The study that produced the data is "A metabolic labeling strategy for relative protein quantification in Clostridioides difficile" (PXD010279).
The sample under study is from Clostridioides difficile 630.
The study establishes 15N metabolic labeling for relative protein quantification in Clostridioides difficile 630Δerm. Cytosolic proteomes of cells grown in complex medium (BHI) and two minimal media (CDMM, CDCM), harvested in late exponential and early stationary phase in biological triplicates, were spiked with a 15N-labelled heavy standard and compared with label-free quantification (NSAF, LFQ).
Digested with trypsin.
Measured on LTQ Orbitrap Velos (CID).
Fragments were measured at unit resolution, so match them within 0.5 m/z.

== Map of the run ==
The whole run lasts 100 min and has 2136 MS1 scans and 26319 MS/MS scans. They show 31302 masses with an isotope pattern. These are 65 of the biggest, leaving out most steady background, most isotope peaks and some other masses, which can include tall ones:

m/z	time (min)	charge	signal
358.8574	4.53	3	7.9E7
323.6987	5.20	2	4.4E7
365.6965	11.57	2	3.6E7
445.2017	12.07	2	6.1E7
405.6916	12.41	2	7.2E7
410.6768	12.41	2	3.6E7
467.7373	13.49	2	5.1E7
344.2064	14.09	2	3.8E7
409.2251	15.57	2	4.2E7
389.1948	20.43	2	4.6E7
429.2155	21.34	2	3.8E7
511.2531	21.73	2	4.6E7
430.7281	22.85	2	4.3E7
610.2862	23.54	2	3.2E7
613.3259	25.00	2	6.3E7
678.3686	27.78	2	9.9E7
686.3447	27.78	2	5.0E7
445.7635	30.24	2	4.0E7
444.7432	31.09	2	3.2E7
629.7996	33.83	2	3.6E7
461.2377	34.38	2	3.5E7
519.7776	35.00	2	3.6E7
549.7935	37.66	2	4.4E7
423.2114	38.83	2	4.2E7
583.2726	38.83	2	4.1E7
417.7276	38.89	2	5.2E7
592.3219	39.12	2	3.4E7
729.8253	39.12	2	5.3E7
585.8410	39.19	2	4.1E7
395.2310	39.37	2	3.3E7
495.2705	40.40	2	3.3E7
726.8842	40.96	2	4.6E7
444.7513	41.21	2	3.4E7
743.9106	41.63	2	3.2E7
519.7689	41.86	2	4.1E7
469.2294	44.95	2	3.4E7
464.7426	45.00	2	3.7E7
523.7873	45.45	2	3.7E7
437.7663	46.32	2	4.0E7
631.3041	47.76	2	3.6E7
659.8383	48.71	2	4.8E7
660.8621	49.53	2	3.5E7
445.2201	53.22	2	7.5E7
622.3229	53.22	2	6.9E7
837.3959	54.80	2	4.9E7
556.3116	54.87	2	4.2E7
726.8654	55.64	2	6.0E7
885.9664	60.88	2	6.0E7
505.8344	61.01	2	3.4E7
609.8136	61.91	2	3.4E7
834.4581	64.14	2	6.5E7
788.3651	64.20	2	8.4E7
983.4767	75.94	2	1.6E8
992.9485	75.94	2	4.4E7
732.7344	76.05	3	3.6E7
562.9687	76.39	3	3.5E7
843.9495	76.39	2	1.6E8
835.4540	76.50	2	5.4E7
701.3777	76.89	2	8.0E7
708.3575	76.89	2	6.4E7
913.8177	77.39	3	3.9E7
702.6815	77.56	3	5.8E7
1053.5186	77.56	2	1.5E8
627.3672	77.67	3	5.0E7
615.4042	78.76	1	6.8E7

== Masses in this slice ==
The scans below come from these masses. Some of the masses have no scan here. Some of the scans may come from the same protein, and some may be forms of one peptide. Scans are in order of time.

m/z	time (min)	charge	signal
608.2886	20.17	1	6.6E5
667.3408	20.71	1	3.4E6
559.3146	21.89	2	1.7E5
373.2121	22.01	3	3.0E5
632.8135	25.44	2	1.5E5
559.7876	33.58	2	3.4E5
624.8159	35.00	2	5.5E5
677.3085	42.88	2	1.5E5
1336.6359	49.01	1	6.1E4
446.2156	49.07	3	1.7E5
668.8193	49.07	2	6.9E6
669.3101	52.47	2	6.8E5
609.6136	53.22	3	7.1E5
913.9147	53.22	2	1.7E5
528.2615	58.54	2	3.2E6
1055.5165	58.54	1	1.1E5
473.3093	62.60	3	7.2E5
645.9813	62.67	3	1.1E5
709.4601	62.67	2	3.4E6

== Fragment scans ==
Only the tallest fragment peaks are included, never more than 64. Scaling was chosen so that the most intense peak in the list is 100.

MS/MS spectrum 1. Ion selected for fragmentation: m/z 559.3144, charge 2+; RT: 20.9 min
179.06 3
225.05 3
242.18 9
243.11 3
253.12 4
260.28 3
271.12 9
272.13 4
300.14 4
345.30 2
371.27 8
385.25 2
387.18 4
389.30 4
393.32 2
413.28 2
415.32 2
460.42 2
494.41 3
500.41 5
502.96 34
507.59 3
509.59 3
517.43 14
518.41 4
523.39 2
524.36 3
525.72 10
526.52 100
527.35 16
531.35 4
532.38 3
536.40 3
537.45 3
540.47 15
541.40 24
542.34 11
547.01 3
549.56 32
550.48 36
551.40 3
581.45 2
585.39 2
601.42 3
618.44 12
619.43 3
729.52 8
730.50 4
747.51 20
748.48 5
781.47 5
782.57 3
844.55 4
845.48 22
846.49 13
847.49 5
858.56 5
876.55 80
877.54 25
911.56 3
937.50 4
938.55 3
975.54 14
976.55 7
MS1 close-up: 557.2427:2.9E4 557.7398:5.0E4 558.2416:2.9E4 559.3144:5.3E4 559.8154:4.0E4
Rank 1: IKEETGATIR, probability 0.99
Source protein: Proline--tRNA ligase 2 (proS2, Q18CD7)
Fragment assignments:
179.06 3 none
225.05 3 none
242.18 9 b2
243.11 3 none
253.12 4 none
260.28 3 none
271.12 9 none
272.13 4 none
300.14 4 none
345.30 2 none
371.27 8 b3
385.25 2 none
387.18 4 none
389.30 4 y3
393.32 2 none
413.28 2 none
415.32 2 none
460.42 2 y4
494.41 3 none
500.41 5 none
502.96 34 y9++
507.59 3 none
509.59 3 none
517.43 14 y5
518.41 4 y5 M+1
523.39 2 none
524.36 3 none
525.72 10 none
526.52 100 none
527.35 16 none
531.35 4 none
532.38 3 none
536.40 3 none
537.45 3 none
540.47 15 none
541.40 24 none
542.34 11 none
547.01 3 none
549.56 32 none
550.48 36 prec-H2O++
551.40 3 none
581.45 2 none
585.39 2 none
601.42 3 none
618.44 12 y6
619.43 3 y6 M+1
729.52 8 none
730.50 4 none
747.51 20 y7
748.48 5 y7 M+1
781.47 5 none
782.57 3 none
844.55 4 none
845.48 22 none
846.49 13 none
847.49 5 none
858.56 5 y8-H2O
876.55 80 y8
877.54 25 y8 M+1
911.56 3 none
937.50 4 none
938.55 3 none
975.54 14 none
976.55 7 none

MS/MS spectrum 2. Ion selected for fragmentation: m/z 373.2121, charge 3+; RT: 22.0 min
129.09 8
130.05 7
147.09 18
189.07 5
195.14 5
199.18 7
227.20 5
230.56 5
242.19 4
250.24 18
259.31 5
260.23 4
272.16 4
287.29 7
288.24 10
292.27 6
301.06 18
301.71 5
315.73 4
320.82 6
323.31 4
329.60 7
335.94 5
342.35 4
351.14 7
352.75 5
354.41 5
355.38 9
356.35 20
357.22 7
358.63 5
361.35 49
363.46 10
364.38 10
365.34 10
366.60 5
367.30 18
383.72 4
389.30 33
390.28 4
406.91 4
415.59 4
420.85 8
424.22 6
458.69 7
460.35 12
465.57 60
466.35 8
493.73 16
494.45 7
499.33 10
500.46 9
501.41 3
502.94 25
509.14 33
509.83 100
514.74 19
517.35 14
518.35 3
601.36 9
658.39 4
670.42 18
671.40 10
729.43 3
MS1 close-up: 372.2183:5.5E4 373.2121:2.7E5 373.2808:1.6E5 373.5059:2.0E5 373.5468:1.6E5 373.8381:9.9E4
Same neutral mass as scan 1, at another charge. The peaks in common include scan 1's b2, y3, y4, y5 and y9++.
Rank 1: IKEETGATIR, probability 0.99
Source protein: Proline--tRNA ligase 2 (proS2, Q18CD7)
Fragment assignments:
129.09 8 none
130.05 7 none
147.09 18 none
189.07 5 none
195.14 5 none
199.18 7 none
227.20 5 none
230.56 5 none
242.19 4 b2
250.24 18 none
259.31 5 y5++
260.23 4 none
272.16 4 none
287.29 7 none
288.24 10 y2
292.27 6 none
301.06 18 none
301.71 5 none
315.73 4 none
320.82 6 none
323.31 4 none
329.60 7 none
335.94 5 none
342.35 4 none
351.14 7 none
352.75 5 none
354.41 5 none
355.38 9 none
356.35 20 b7-H2O++
357.22 7 none
358.63 5 none
361.35 49 none
363.46 10 none
364.38 10 none
365.34 10 b7++ or y7-H2O++
366.60 5 none
367.30 18 prec-H2O+++
383.72 4 none
389.30 33 y3
390.28 4 y3 M+1
406.91 4 none
415.59 4 none
420.85 8 none
424.22 6 none
458.69 7 none
460.35 12 y4
465.57 60 none
466.35 8 none
493.73 16 none
494.45 7 none
499.33 10 y5-H2O
500.46 9 none
501.41 3 none
502.94 25 y9++
509.14 33 none
509.83 100 none
514.74 19 none
517.35 14 y5
518.35 3 y5 M+1
601.36 9 b5
658.39 4 b6
670.42 18 none
671.40 10 none
729.43 3 b7

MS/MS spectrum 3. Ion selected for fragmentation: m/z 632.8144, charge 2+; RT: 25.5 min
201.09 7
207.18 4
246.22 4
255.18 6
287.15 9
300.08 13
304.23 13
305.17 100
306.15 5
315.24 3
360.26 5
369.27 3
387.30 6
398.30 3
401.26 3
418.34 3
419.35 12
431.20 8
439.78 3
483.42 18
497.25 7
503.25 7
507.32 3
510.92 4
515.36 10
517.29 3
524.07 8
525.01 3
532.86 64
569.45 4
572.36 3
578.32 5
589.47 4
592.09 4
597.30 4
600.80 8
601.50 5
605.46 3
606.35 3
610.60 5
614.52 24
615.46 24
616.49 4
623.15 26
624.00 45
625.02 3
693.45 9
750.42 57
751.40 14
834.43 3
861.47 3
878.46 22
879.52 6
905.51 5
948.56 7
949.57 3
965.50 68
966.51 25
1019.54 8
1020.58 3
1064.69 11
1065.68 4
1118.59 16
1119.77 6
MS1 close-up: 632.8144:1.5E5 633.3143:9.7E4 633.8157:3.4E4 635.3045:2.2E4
Rank 1: SLVSQGDM[Oxidation]ANVK, probability 0.99
Source protein: Riboflavin biosynthesis protein (ribC, Q18BI2)
Fragment assignments:
201.09 7 b2
207.18 4 none
246.22 4 y2
255.18 6 none
287.15 9 none
300.08 13 b3
304.23 13 none
305.17 100 none
306.15 5 none
315.24 3 none
360.26 5 y3
369.27 3 b4-H2O
387.30 6 b4
398.30 3 none
401.26 3 none
418.34 3 none
419.35 12 none
431.20 8 none
439.78 3 y8++
483.42 18 y9++
497.25 7 b5-H2O
503.25 7 none
507.32 3 none
510.92 4 none
515.36 10 b5
517.29 3 none
524.07 8 none
525.01 3 none
532.86 64 y10++
569.45 4 none
572.36 3 b6
578.32 5 y5
589.47 4 y11++
592.09 4 none
597.30 4 none
600.80 8 none
601.50 5 none
605.46 3 none
606.35 3 none
610.60 5 none
614.52 24 none
615.46 24 none
616.49 4 none
623.15 26 none
624.00 45 prec-H2O++
625.02 3 none
693.45 9 y6
750.42 57 y7
751.40 14 y7 M+1
834.43 3 b8
861.47 3 y8-NH3
878.46 22 y8
879.52 6 y8 M+1
905.51 5 b9
948.56 7 y9-NH3
949.57 3 y9-NH3 M+1
965.50 68 y9
966.51 25 y9 M+1
1019.54 8 b10
1020.58 3 b10 M+1
1064.69 11 y10
1065.68 4 y10 M+1
1118.59 16 b11
1119.77 6 b11 M+1

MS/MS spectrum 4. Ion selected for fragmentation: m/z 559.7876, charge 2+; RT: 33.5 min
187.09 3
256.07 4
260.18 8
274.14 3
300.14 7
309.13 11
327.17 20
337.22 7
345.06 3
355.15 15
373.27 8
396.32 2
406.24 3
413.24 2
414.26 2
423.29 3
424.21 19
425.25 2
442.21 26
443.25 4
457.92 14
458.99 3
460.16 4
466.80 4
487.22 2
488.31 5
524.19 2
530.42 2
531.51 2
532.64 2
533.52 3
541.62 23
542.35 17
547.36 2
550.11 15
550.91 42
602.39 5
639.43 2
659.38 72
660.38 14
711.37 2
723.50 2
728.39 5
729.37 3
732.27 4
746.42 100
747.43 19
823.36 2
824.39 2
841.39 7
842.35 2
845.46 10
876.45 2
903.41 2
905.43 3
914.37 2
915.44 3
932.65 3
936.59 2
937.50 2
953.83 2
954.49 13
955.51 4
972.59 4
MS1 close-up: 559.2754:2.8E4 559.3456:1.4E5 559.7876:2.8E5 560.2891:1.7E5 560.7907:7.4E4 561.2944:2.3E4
Rank 1: EGSVSGNDILK, probability 0.99
Source protein: Xanthine phosphoribosyltransferase (xpt, Q185K4)
Fragment assignments:
187.09 3 b2
256.07 4 b3-H2O
260.18 8 y2
274.14 3 b3
300.14 7 none
309.13 11 none
327.17 20 none
337.22 7 none
345.06 3 none
355.15 15 b4-H2O
373.27 8 y3 or b4
396.32 2 none
406.24 3 none
413.24 2 none
414.26 2 none
423.29 3 y8++
424.21 19 none
425.25 2 none
442.21 26 b5-H2O
443.25 4 b5-H2O M+1
457.92 14 y9-H2O++
458.99 3 none
460.16 4 b5
466.80 4 y9++
487.22 2 none
488.31 5 y4
524.19 2 none
530.42 2 none
531.51 2 none
532.64 2 none
533.52 3 none
541.62 23 none
542.35 17 none
547.36 2 none
550.11 15 none
550.91 42 prec-H2O++
602.39 5 y5
639.43 2 none
659.38 72 y6
660.38 14 y6 M+1
711.37 2 none
723.50 2 none
728.39 5 none
729.37 3 none
732.27 4 none
746.42 100 y7
747.43 19 y7 M+1
823.36 2 none
824.39 2 none
841.39 7 b9-H2O
842.35 2 none
845.46 10 y8
876.45 2 none
903.41 2 none
905.43 3 none
914.37 2 none
915.44 3 y9-NH3
932.65 3 y9
936.59 2 none
937.50 2 none
953.83 2 none
954.49 13 b10-H2O
955.51 4 none
972.59 4 none

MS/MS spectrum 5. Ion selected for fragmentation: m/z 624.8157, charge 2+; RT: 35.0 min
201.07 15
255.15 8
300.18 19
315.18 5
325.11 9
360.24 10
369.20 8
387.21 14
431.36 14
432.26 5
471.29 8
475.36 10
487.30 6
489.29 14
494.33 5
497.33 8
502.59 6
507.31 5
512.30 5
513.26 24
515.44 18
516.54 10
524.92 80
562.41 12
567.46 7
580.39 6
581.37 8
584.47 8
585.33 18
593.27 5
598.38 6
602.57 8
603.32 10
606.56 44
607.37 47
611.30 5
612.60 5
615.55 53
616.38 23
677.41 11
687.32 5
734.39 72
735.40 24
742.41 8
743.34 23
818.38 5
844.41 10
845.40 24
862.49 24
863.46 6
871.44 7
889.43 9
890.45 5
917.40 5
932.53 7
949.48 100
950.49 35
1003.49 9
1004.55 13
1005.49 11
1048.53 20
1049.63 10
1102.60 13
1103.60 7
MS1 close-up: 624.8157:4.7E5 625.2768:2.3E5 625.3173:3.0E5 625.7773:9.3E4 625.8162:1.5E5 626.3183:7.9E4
Against scan 3, the neutral mass is about 16.00 Da lighter. The peaks in common include that scan's b2, b3, b4, b5 and y3. Shifted by that mass: scan 3's b8 to 818.38, b9 to 889.43, b10 to 1003.49, b11 to 1102.60, y5 to 562.41.
Rank 1: SLVSQGDMANVK, probability 0.99
Source protein: Riboflavin biosynthesis protein (ribC, Q18BI2)
Fragment assignments:
201.07 15 b2
255.15 8 none
300.18 19 b3
315.18 5 none
325.11 9 none
360.24 10 y3
369.20 8 b4-H2O
387.21 14 b4
431.36 14 y4
432.26 5 y4 M+1
471.29 8 none
475.36 10 y9++
487.30 6 a5
489.29 14 none
494.33 5 none
497.33 8 b5-H2O
502.59 6 none
507.31 5 none
512.30 5 none
513.26 24 none
515.44 18 b5
516.54 10 none
524.92 80 y10++
562.41 12 y5
567.46 7 none
580.39 6 none
581.37 8 y11++
584.47 8 none
585.33 18 none
593.27 5 none
598.38 6 none
602.57 8 none
603.32 10 none
606.56 44 none
607.37 47 none
611.30 5 none
612.60 5 none
615.55 53 prec-H2O++
616.38 23 none
677.41 11 y6
687.32 5 b7
734.39 72 y7
735.40 24 y7 M+1
742.41 8 none
743.34 23 none
818.38 5 b8
844.41 10 y8-H2O
845.40 24 y8-NH3
862.49 24 y8
863.46 6 y8 M+1
871.44 7 b9-H2O
889.43 9 b9
890.45 5 b9 M+1
917.40 5 none
932.53 7 y9-NH3
949.48 100 y9
950.49 35 y9 M+1
1003.49 9 b10
1004.55 13 none
1005.49 11 none
1048.53 20 y10
1049.63 10 y10 M+1
1102.60 13 b11
1103.60 7 b11 M+1

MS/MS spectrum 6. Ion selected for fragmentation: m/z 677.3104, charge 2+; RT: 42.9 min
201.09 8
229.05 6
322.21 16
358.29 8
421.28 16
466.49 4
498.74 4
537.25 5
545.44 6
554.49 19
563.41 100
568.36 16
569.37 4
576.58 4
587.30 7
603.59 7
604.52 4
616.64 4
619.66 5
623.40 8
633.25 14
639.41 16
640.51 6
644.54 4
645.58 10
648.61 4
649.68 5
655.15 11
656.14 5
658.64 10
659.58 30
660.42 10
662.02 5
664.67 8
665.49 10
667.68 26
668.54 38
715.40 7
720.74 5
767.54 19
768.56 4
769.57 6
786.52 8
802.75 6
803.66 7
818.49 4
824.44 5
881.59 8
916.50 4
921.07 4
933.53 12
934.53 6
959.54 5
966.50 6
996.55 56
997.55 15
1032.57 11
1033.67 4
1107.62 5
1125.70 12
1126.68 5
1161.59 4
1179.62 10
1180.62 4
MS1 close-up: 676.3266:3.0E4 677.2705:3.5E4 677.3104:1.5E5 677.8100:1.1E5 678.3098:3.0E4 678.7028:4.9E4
Rank 1: DIEN[Deamidated]NQAM[Oxidation]VFR, probability 0.80; else DIENN[Deamidated]QAM[Oxidation]VFR, probability 0.15
Source protein: Proline--tRNA ligase 2 (proS2, Q18CD7)
Fragment assignments for the leading candidate:
201.09 8 none
229.05 6 none
322.21 16 y2
358.29 8 b3
421.28 16 y3
466.49 4 none
498.74 4 none
537.25 5 none
545.44 6 none
554.49 19 y9-H2O++
563.41 100 y9++
568.36 16 y4
569.37 4 none
576.58 4 none
587.30 7 b5
603.59 7 none
604.52 4 none
616.64 4 none
619.66 5 none
623.40 8 none
633.25 14 none
639.41 16 y5
640.51 6 y5 M+1
644.54 4 none
645.58 10 none
648.61 4 none
649.68 5 none
655.15 11 none
656.14 5 none
658.64 10 none
659.58 30 none
660.42 10 none
662.02 5 none
664.67 8 none
665.49 10 none
667.68 26 none
668.54 38 prec-H2O++
715.40 7 b6
720.74 5 none
767.54 19 y6
768.56 4 none
769.57 6 none
786.52 8 b7
802.75 6 none
803.66 7 none
818.49 4 none
824.44 5 none
881.59 8 y7
916.50 4 b8-NH3
921.07 4 none
933.53 12 b8
934.53 6 b8 M+1
959.54 5 none
966.50 6 none
996.55 56 y8
997.55 15 y8 M+1
1032.57 11 b9
1033.67 4 b9 M+1
1107.62 5 y9-H2O
1125.70 12 y9
1126.68 5 y9 M+1
1161.59 4 b10-H2O
1179.62 10 b10
1180.62 4 b10 M+1

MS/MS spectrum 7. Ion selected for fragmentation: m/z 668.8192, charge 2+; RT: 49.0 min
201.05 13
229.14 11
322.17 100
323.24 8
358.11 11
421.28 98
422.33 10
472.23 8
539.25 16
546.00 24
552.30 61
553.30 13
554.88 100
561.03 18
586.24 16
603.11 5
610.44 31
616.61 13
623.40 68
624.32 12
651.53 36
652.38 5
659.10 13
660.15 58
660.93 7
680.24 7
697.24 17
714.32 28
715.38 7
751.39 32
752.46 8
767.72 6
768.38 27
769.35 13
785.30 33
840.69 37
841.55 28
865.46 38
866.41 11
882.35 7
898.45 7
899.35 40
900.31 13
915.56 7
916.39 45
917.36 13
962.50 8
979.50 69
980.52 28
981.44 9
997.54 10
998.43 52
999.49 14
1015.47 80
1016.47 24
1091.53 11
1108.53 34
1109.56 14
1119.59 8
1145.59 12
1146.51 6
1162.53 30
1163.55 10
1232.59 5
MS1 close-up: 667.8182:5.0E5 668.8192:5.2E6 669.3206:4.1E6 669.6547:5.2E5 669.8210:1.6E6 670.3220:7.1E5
Rank 1: DIENNQAMVFR, probability 0.99
Source protein: Proline--tRNA ligase 2 (proS2, Q18CD7)
Fragment assignments:
201.05 13 a2
229.14 11 b2
322.17 100 y2
323.24 8 none
358.11 11 b3
421.28 98 y3
422.33 10 y3 M+1
472.23 8 b4
539.25 16 none
546.00 24 none
552.30 61 y4
553.30 13 y4 M+1
554.88 100 y9++
561.03 18 none
586.24 16 b5
603.11 5 none
610.44 31 none
616.61 13 none
623.40 68 y5
624.32 12 y5 M+1
651.53 36 none
652.38 5 none
659.10 13 none
660.15 58 prec-H2O++
660.93 7 none
680.24 7 none
697.24 17 b6-NH3
714.32 28 b6
715.38 7 b6 M+1
751.39 32 y6
752.46 8 y6 M+1
767.72 6 none
768.38 27 b7-NH3
769.35 13 b7-NH3 M+1
785.30 33 b7
840.69 37 none
841.55 28 none
865.46 38 y7
866.41 11 y7 M+1
882.35 7 none
898.45 7 b8-H2O
899.35 40 b8-NH3
900.31 13 b8-NH3 M+1
915.56 7 none
916.39 45 b8
917.36 13 b8 M+1
962.50 8 y8-NH3
979.50 69 y8
980.52 28 y8 M+1
981.44 9 none
997.54 10 b9-H2O
998.43 52 b9-NH3
999.49 14 b9-NH3 M+1
1015.47 80 b9
1016.47 24 b9 M+1
1091.53 11 y9-NH3
1108.53 34 y9
1109.56 14 y9 M+1
1119.59 8 none
1145.59 12 b10-NH3
1146.51 6 b10-NH3 M+1
1162.53 30 b10
1163.55 10 b10 M+1
1232.59 5 none

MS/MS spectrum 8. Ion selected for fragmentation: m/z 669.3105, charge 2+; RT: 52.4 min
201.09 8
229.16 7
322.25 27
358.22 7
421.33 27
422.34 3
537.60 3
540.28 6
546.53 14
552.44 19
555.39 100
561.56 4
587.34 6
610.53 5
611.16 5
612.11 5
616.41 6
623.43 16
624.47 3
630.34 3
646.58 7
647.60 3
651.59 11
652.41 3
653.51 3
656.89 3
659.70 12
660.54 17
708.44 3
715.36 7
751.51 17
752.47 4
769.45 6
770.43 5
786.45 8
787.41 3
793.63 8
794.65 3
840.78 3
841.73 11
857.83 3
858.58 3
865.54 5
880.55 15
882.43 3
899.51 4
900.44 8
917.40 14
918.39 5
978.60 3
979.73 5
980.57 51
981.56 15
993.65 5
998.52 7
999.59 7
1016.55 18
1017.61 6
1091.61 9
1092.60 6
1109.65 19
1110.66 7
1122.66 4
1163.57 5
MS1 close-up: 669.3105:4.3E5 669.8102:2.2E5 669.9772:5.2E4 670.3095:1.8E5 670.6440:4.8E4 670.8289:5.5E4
Relative to scan 7, this peptide measures about 0.98 Da heavier. The peaks in common include that scan's b2, b3, y2, y3, y4, y5, y6 and y7.
Rank 1: DIEN[Deamidated]NQAMVFR, probability 0.90; else DIENN[Deamidated]QAMVFR, probability 0.10
Source protein: Proline--tRNA ligase 2 (proS2, Q18CD7)
Fragment assignments for the leading candidate:
201.09 8 a2
229.16 7 b2
322.25 27 y2
358.22 7 b3
421.33 27 y3
422.34 3 y3 M+1
537.60 3 none
540.28 6 none
546.53 14 y9-H2O++
552.44 19 y4
555.39 100 y9++
561.56 4 none
587.34 6 b5
610.53 5 none
611.16 5 none
612.11 5 none
616.41 6 none
623.43 16 y5
624.47 3 y5 M+1
630.34 3 none
646.58 7 none
647.60 3 none
651.59 11 none
652.41 3 none
653.51 3 none
656.89 3 none
659.70 12 none
660.54 17 prec-H2O++
708.44 3 none
715.36 7 b6
751.51 17 y6
752.47 4 y6 M+1
769.45 6 b7-NH3
770.43 5 none
786.45 8 b7
787.41 3 b7 M+1
793.63 8 none
794.65 3 none
840.78 3 none
841.73 11 none
857.83 3 none
858.58 3 none
865.54 5 y7
880.55 15 none
882.43 3 none
899.51 4 b8-H2O
900.44 8 b8-NH3
917.40 14 b8
918.39 5 b8 M+1
978.60 3 none
979.73 5 none
980.57 51 y8
981.56 15 y8 M+1
993.65 5 none
998.52 7 b9-H2O
999.59 7 b9-NH3
1016.55 18 b9
1017.61 6 b9 M+1
1091.61 9 y9-H2O
1092.60 6 none
1109.65 19 y9
1110.66 7 y9 M+1
1122.66 4 none
1163.57 5 b10

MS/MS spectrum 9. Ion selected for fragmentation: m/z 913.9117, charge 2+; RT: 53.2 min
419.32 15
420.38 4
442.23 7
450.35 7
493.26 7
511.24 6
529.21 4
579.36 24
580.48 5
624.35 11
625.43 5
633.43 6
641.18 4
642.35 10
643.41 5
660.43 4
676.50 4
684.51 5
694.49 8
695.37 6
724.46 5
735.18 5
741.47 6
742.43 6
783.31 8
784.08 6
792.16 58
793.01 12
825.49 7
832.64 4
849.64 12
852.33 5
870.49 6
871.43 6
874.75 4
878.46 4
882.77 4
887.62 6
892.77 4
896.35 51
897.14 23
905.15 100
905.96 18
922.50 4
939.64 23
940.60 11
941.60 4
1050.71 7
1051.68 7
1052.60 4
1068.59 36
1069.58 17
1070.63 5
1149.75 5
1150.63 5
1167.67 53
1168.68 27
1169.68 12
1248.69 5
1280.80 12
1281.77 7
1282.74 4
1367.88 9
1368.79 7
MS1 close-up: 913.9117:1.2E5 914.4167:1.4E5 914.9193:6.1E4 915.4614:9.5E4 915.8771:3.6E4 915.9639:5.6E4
Rank 1: EDNTSIVENMDEFRK, probability 0.99
Source protein: Proline--tRNA ligase 2 (proS2, Q18CD7)
Fragment assignments:
419.32 15 none
420.38 4 none
442.23 7 b4-H2O
450.35 7 y3
493.26 7 none
511.24 6 none
529.21 4 b5-H2O
579.36 24 y4
580.48 5 y4 M+1
624.35 11 none
625.43 5 none
633.43 6 none
641.18 4 none
642.35 10 b6-H2O
643.41 5 none
660.43 4 b6
676.50 4 y5-H2O
684.51 5 y11++
694.49 8 y5
695.37 6 none
724.46 5 none
735.18 5 none
741.47 6 b7-H2O
742.43 6 none
783.31 8 none
784.08 6 none
792.16 58 y13++
793.01 12 none
825.49 7 y6
832.64 4 none
849.64 12 y14++
852.33 5 none
870.49 6 b8-H2O
871.43 6 b8-NH3
874.75 4 none
878.46 4 none
882.77 4 none
887.62 6 none
892.77 4 none
896.35 51 none
897.14 23 none
905.15 100 prec-H2O++
905.96 18 none
922.50 4 y7-NH3
939.64 23 y7
940.60 11 y7 M+1
941.60 4 none
1050.71 7 y8-H2O
1051.68 7 none
1052.60 4 none
1068.59 36 y8
1069.58 17 y8 M+1
1070.63 5 none
1149.75 5 y9-H2O
1150.63 5 y9-NH3
1167.67 53 y9
1168.68 27 y9 M+1
1169.68 12 none
1248.69 5 b11
1280.80 12 y10
1281.77 7 y10 M+1
1282.74 4 none
1367.88 9 y11
1368.79 7 y11 M+1

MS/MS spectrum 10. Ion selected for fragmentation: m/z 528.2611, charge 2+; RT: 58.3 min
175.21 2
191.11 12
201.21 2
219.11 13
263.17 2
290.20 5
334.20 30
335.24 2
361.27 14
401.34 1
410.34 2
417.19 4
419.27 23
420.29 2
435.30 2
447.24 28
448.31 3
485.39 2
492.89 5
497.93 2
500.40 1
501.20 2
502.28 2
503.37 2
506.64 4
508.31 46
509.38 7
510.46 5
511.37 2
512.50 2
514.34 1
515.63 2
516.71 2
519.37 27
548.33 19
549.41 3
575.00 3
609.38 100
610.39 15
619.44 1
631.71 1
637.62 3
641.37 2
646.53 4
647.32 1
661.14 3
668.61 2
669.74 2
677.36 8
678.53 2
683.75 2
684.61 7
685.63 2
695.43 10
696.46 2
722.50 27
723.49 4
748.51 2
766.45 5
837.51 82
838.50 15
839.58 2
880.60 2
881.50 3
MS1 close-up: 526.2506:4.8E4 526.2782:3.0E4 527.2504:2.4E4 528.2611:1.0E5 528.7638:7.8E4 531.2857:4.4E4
Rank 1: AFDITFADR, probability 0.99
Source protein: Proline--tRNA ligase 2 (proS2, Q18CD7)
Fragment assignments:
175.21 2 y1
191.11 12 a2
201.21 2 none
219.11 13 b2
263.17 2 none
290.20 5 y2
334.20 30 b3
335.24 2 none
361.27 14 y3
401.34 1 none
410.34 2 none
417.19 4 none
419.27 23 y7++ or a4
420.29 2 none
435.30 2 none
447.24 28 b4
448.31 3 b4 M+1
485.39 2 none
492.89 5 y8++
497.93 2 none
500.40 1 none
501.20 2 none
502.28 2 none
503.37 2 none
506.64 4 none
508.31 46 y4
509.38 7 y4 M+1
510.46 5 none
511.37 2 none
512.50 2 none
514.34 1 none
515.63 2 none
516.71 2 none
519.37 27 prec-H2O++
548.33 19 b5
549.41 3 b5 M+1
575.00 3 none
609.38 100 y5
610.39 15 y5 M+1
619.44 1 none
631.71 1 none
637.62 3 none
641.37 2 none
646.53 4 none
647.32 1 none
661.14 3 none
668.61 2 none
669.74 2 none
677.36 8 b6-H2O
678.53 2 b6-H2O M+1
683.75 2 none
684.61 7 none
685.63 2 none
695.43 10 b6
696.46 2 b6 M+1
722.50 27 y6
723.49 4 y6 M+1
748.51 2 b7-H2O
766.45 5 b7
837.51 82 y7
838.50 15 y7 M+1
839.58 2 none
880.60 2 none
881.50 3 b8

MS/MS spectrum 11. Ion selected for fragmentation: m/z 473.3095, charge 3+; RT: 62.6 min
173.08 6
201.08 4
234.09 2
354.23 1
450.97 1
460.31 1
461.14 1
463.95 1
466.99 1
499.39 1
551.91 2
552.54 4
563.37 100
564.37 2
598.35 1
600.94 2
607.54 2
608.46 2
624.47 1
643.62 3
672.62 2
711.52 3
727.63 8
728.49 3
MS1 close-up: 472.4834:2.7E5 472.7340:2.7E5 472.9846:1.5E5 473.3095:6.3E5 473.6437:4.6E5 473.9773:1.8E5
Rank 1: VAPIQVVIVPIAAK, probability 0.90
Source protein: Proline--tRNA ligase 2 (proS2, Q18CD7)
Fragment assignments:
173.08 6 none
201.08 4 y2-NH3
234.09 2 none
354.23 1 none
450.97 1 none
460.31 1 none
461.14 1 none
463.95 1 none
466.99 1 none
499.39 1 none
551.91 2 none
552.54 4 none
563.37 100 none
564.37 2 none
598.35 1 none
600.94 2 none
607.54 2 none
608.46 2 none
624.47 1 none
643.62 3 none
672.62 2 none
711.52 3 y7
727.63 8 none
728.49 3 none

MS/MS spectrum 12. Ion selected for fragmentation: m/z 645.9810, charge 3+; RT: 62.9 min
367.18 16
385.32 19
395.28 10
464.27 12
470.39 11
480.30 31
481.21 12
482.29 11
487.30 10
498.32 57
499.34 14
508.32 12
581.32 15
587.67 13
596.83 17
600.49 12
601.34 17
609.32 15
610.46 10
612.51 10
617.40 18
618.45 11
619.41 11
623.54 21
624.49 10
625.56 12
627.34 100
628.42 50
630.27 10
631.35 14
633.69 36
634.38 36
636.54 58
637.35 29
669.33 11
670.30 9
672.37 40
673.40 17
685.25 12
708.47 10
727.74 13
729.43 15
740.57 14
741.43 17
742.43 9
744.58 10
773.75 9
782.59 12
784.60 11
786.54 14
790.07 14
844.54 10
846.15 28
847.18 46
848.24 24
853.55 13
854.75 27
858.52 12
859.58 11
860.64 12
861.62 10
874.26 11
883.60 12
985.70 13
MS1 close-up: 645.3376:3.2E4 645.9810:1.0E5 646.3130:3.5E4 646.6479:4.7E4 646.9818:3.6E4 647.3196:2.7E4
Rank 1: NLDKDVYETNVYSFTK, probability 0.75
Source protein: Xanthine phosphoribosyltransferase (xpt, Q185K4), if the peptide is right
Fragment assignments:
367.18 16 none
385.32 19 none
395.28 10 y3
464.27 12 none
470.39 11 none
480.30 31 y8++
481.21 12 none
482.29 11 none
487.30 10 none
498.32 57 none
499.34 14 none
508.32 12 none
581.32 15 none
587.67 13 none
596.83 17 b10++
600.49 12 none
601.34 17 none
609.32 15 none
610.46 10 none
612.51 10 none
617.40 18 none
618.45 11 none
619.41 11 none
623.54 21 none
624.49 10 none
625.56 12 none
627.34 100 none
628.42 50 none
630.27 10 none
631.35 14 none
633.69 36 none
634.38 36 none
636.54 58 none
637.35 29 none
669.33 11 none
670.30 9 none
672.37 40 none
673.40 17 none
685.25 12 b6
708.47 10 none
727.74 13 none
729.43 15 none
740.57 14 none
741.43 17 none
742.43 9 none
744.58 10 y6
773.75 9 none
782.59 12 none
784.60 11 none
786.54 14 none
790.07 14 none
844.54 10 none
846.15 28 none
847.18 46 none
848.24 24 none
853.55 13 none
854.75 27 none
858.52 12 y7
859.58 11 none
860.64 12 none
861.62 10 none
874.26 11 none
883.60 12 none
985.70 13 none

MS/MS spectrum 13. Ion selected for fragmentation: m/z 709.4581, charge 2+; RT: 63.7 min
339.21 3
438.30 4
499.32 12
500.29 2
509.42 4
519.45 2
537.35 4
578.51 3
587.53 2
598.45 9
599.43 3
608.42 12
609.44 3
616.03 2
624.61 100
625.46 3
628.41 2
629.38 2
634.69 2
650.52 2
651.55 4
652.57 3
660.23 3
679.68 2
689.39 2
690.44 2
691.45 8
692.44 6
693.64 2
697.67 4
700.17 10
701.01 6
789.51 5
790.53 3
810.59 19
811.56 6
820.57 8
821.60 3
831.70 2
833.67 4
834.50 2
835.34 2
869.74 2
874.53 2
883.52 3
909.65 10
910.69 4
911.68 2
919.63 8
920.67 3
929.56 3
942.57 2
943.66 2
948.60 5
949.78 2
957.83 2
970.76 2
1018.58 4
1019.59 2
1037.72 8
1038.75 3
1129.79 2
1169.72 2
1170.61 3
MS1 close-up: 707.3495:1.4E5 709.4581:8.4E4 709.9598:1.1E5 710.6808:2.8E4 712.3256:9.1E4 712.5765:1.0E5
Rank 1: VAPIQVVIVPIAAK, probability 0.99
Source protein: Proline--tRNA ligase 2 (proS2, Q18CD7)
Fragment assignments:
339.21 3 none
438.30 4 none
499.32 12 y5
500.29 2 y5 M+1
509.42 4 b5
519.45 2 y10++
537.35 4 none
578.51 3 none
587.53 2 none
598.45 9 y6
599.43 3 y6 M+1
608.42 12 b6
609.44 3 b6 M+1
616.03 2 none
624.61 100 y12++
625.46 3 none
628.41 2 none
629.38 2 none
634.69 2 none
650.52 2 none
651.55 4 none
652.57 3 none
660.23 3 none
679.68 2 none
689.39 2 b7-H2O
690.44 2 none
691.45 8 none
692.44 6 none
693.64 2 none
697.67 4 none
700.17 10 prec-H2O++
701.01 6 none
789.51 5 none
790.53 3 none
810.59 19 y8
811.56 6 y8 M+1
820.57 8 b8
821.60 3 b8 M+1
831.70 2 none
833.67 4 none
834.50 2 none
835.34 2 none
869.74 2 none
874.53 2 none
883.52 3 none
909.65 10 y9
910.69 4 y9 M+1
911.68 2 none
919.63 8 b9
920.67 3 b9 M+1
929.56 3 none
942.57 2 none
943.66 2 none
948.60 5 none
949.78 2 none
957.83 2 none
970.76 2 none
1018.58 4 none
1019.59 2 none
1037.72 8 y10
1038.75 3 y10 M+1
1129.79 2 b11
1169.72 2 none
1170.61 3 none

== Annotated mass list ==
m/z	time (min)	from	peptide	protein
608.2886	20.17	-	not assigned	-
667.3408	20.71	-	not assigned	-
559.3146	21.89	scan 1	IKEETGATIR	proS2
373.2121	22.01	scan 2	IKEETGATIR	proS2
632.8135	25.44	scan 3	SLVSQGDM[Oxidation]ANVK	ribC
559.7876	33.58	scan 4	EGSVSGNDILK	xpt
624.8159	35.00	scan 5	SLVSQGDMANVK	ribC
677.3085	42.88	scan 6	DIEN[Deamidated]NQAM[Oxidation]VFR (site uncertain)	proS2
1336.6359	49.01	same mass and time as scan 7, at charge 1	DIENNQAMVFR	proS2
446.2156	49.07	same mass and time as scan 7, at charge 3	DIENNQAMVFR	proS2
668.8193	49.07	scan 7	DIENNQAMVFR	proS2
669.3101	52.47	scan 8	DIEN[Deamidated]NQAMVFR (site uncertain)	proS2
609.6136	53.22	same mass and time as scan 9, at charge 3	EDNTSIVENMDEFRK	proS2
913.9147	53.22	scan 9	EDNTSIVENMDEFRK	proS2
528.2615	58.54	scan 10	AFDITFADR	proS2
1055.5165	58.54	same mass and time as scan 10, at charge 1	AFDITFADR	proS2
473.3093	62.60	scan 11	VAPIQVVIVPIAAK	proS2
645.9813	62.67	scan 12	NLDKDVYETNVYSFTK (uncertain)	xpt, if the peptide is right
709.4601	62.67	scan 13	VAPIQVVIVPIAAK	proS2

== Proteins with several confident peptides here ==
- Scans 1, 2, 6, 7, 8, 9, 10, 11 and 13: 5 peptides of Proline--tRNA ligase 2 (proS2, Q18CD7). These scans cover residues 244-252, 290-303, 357-367, 405-419 and 442-451 of its 481 residues.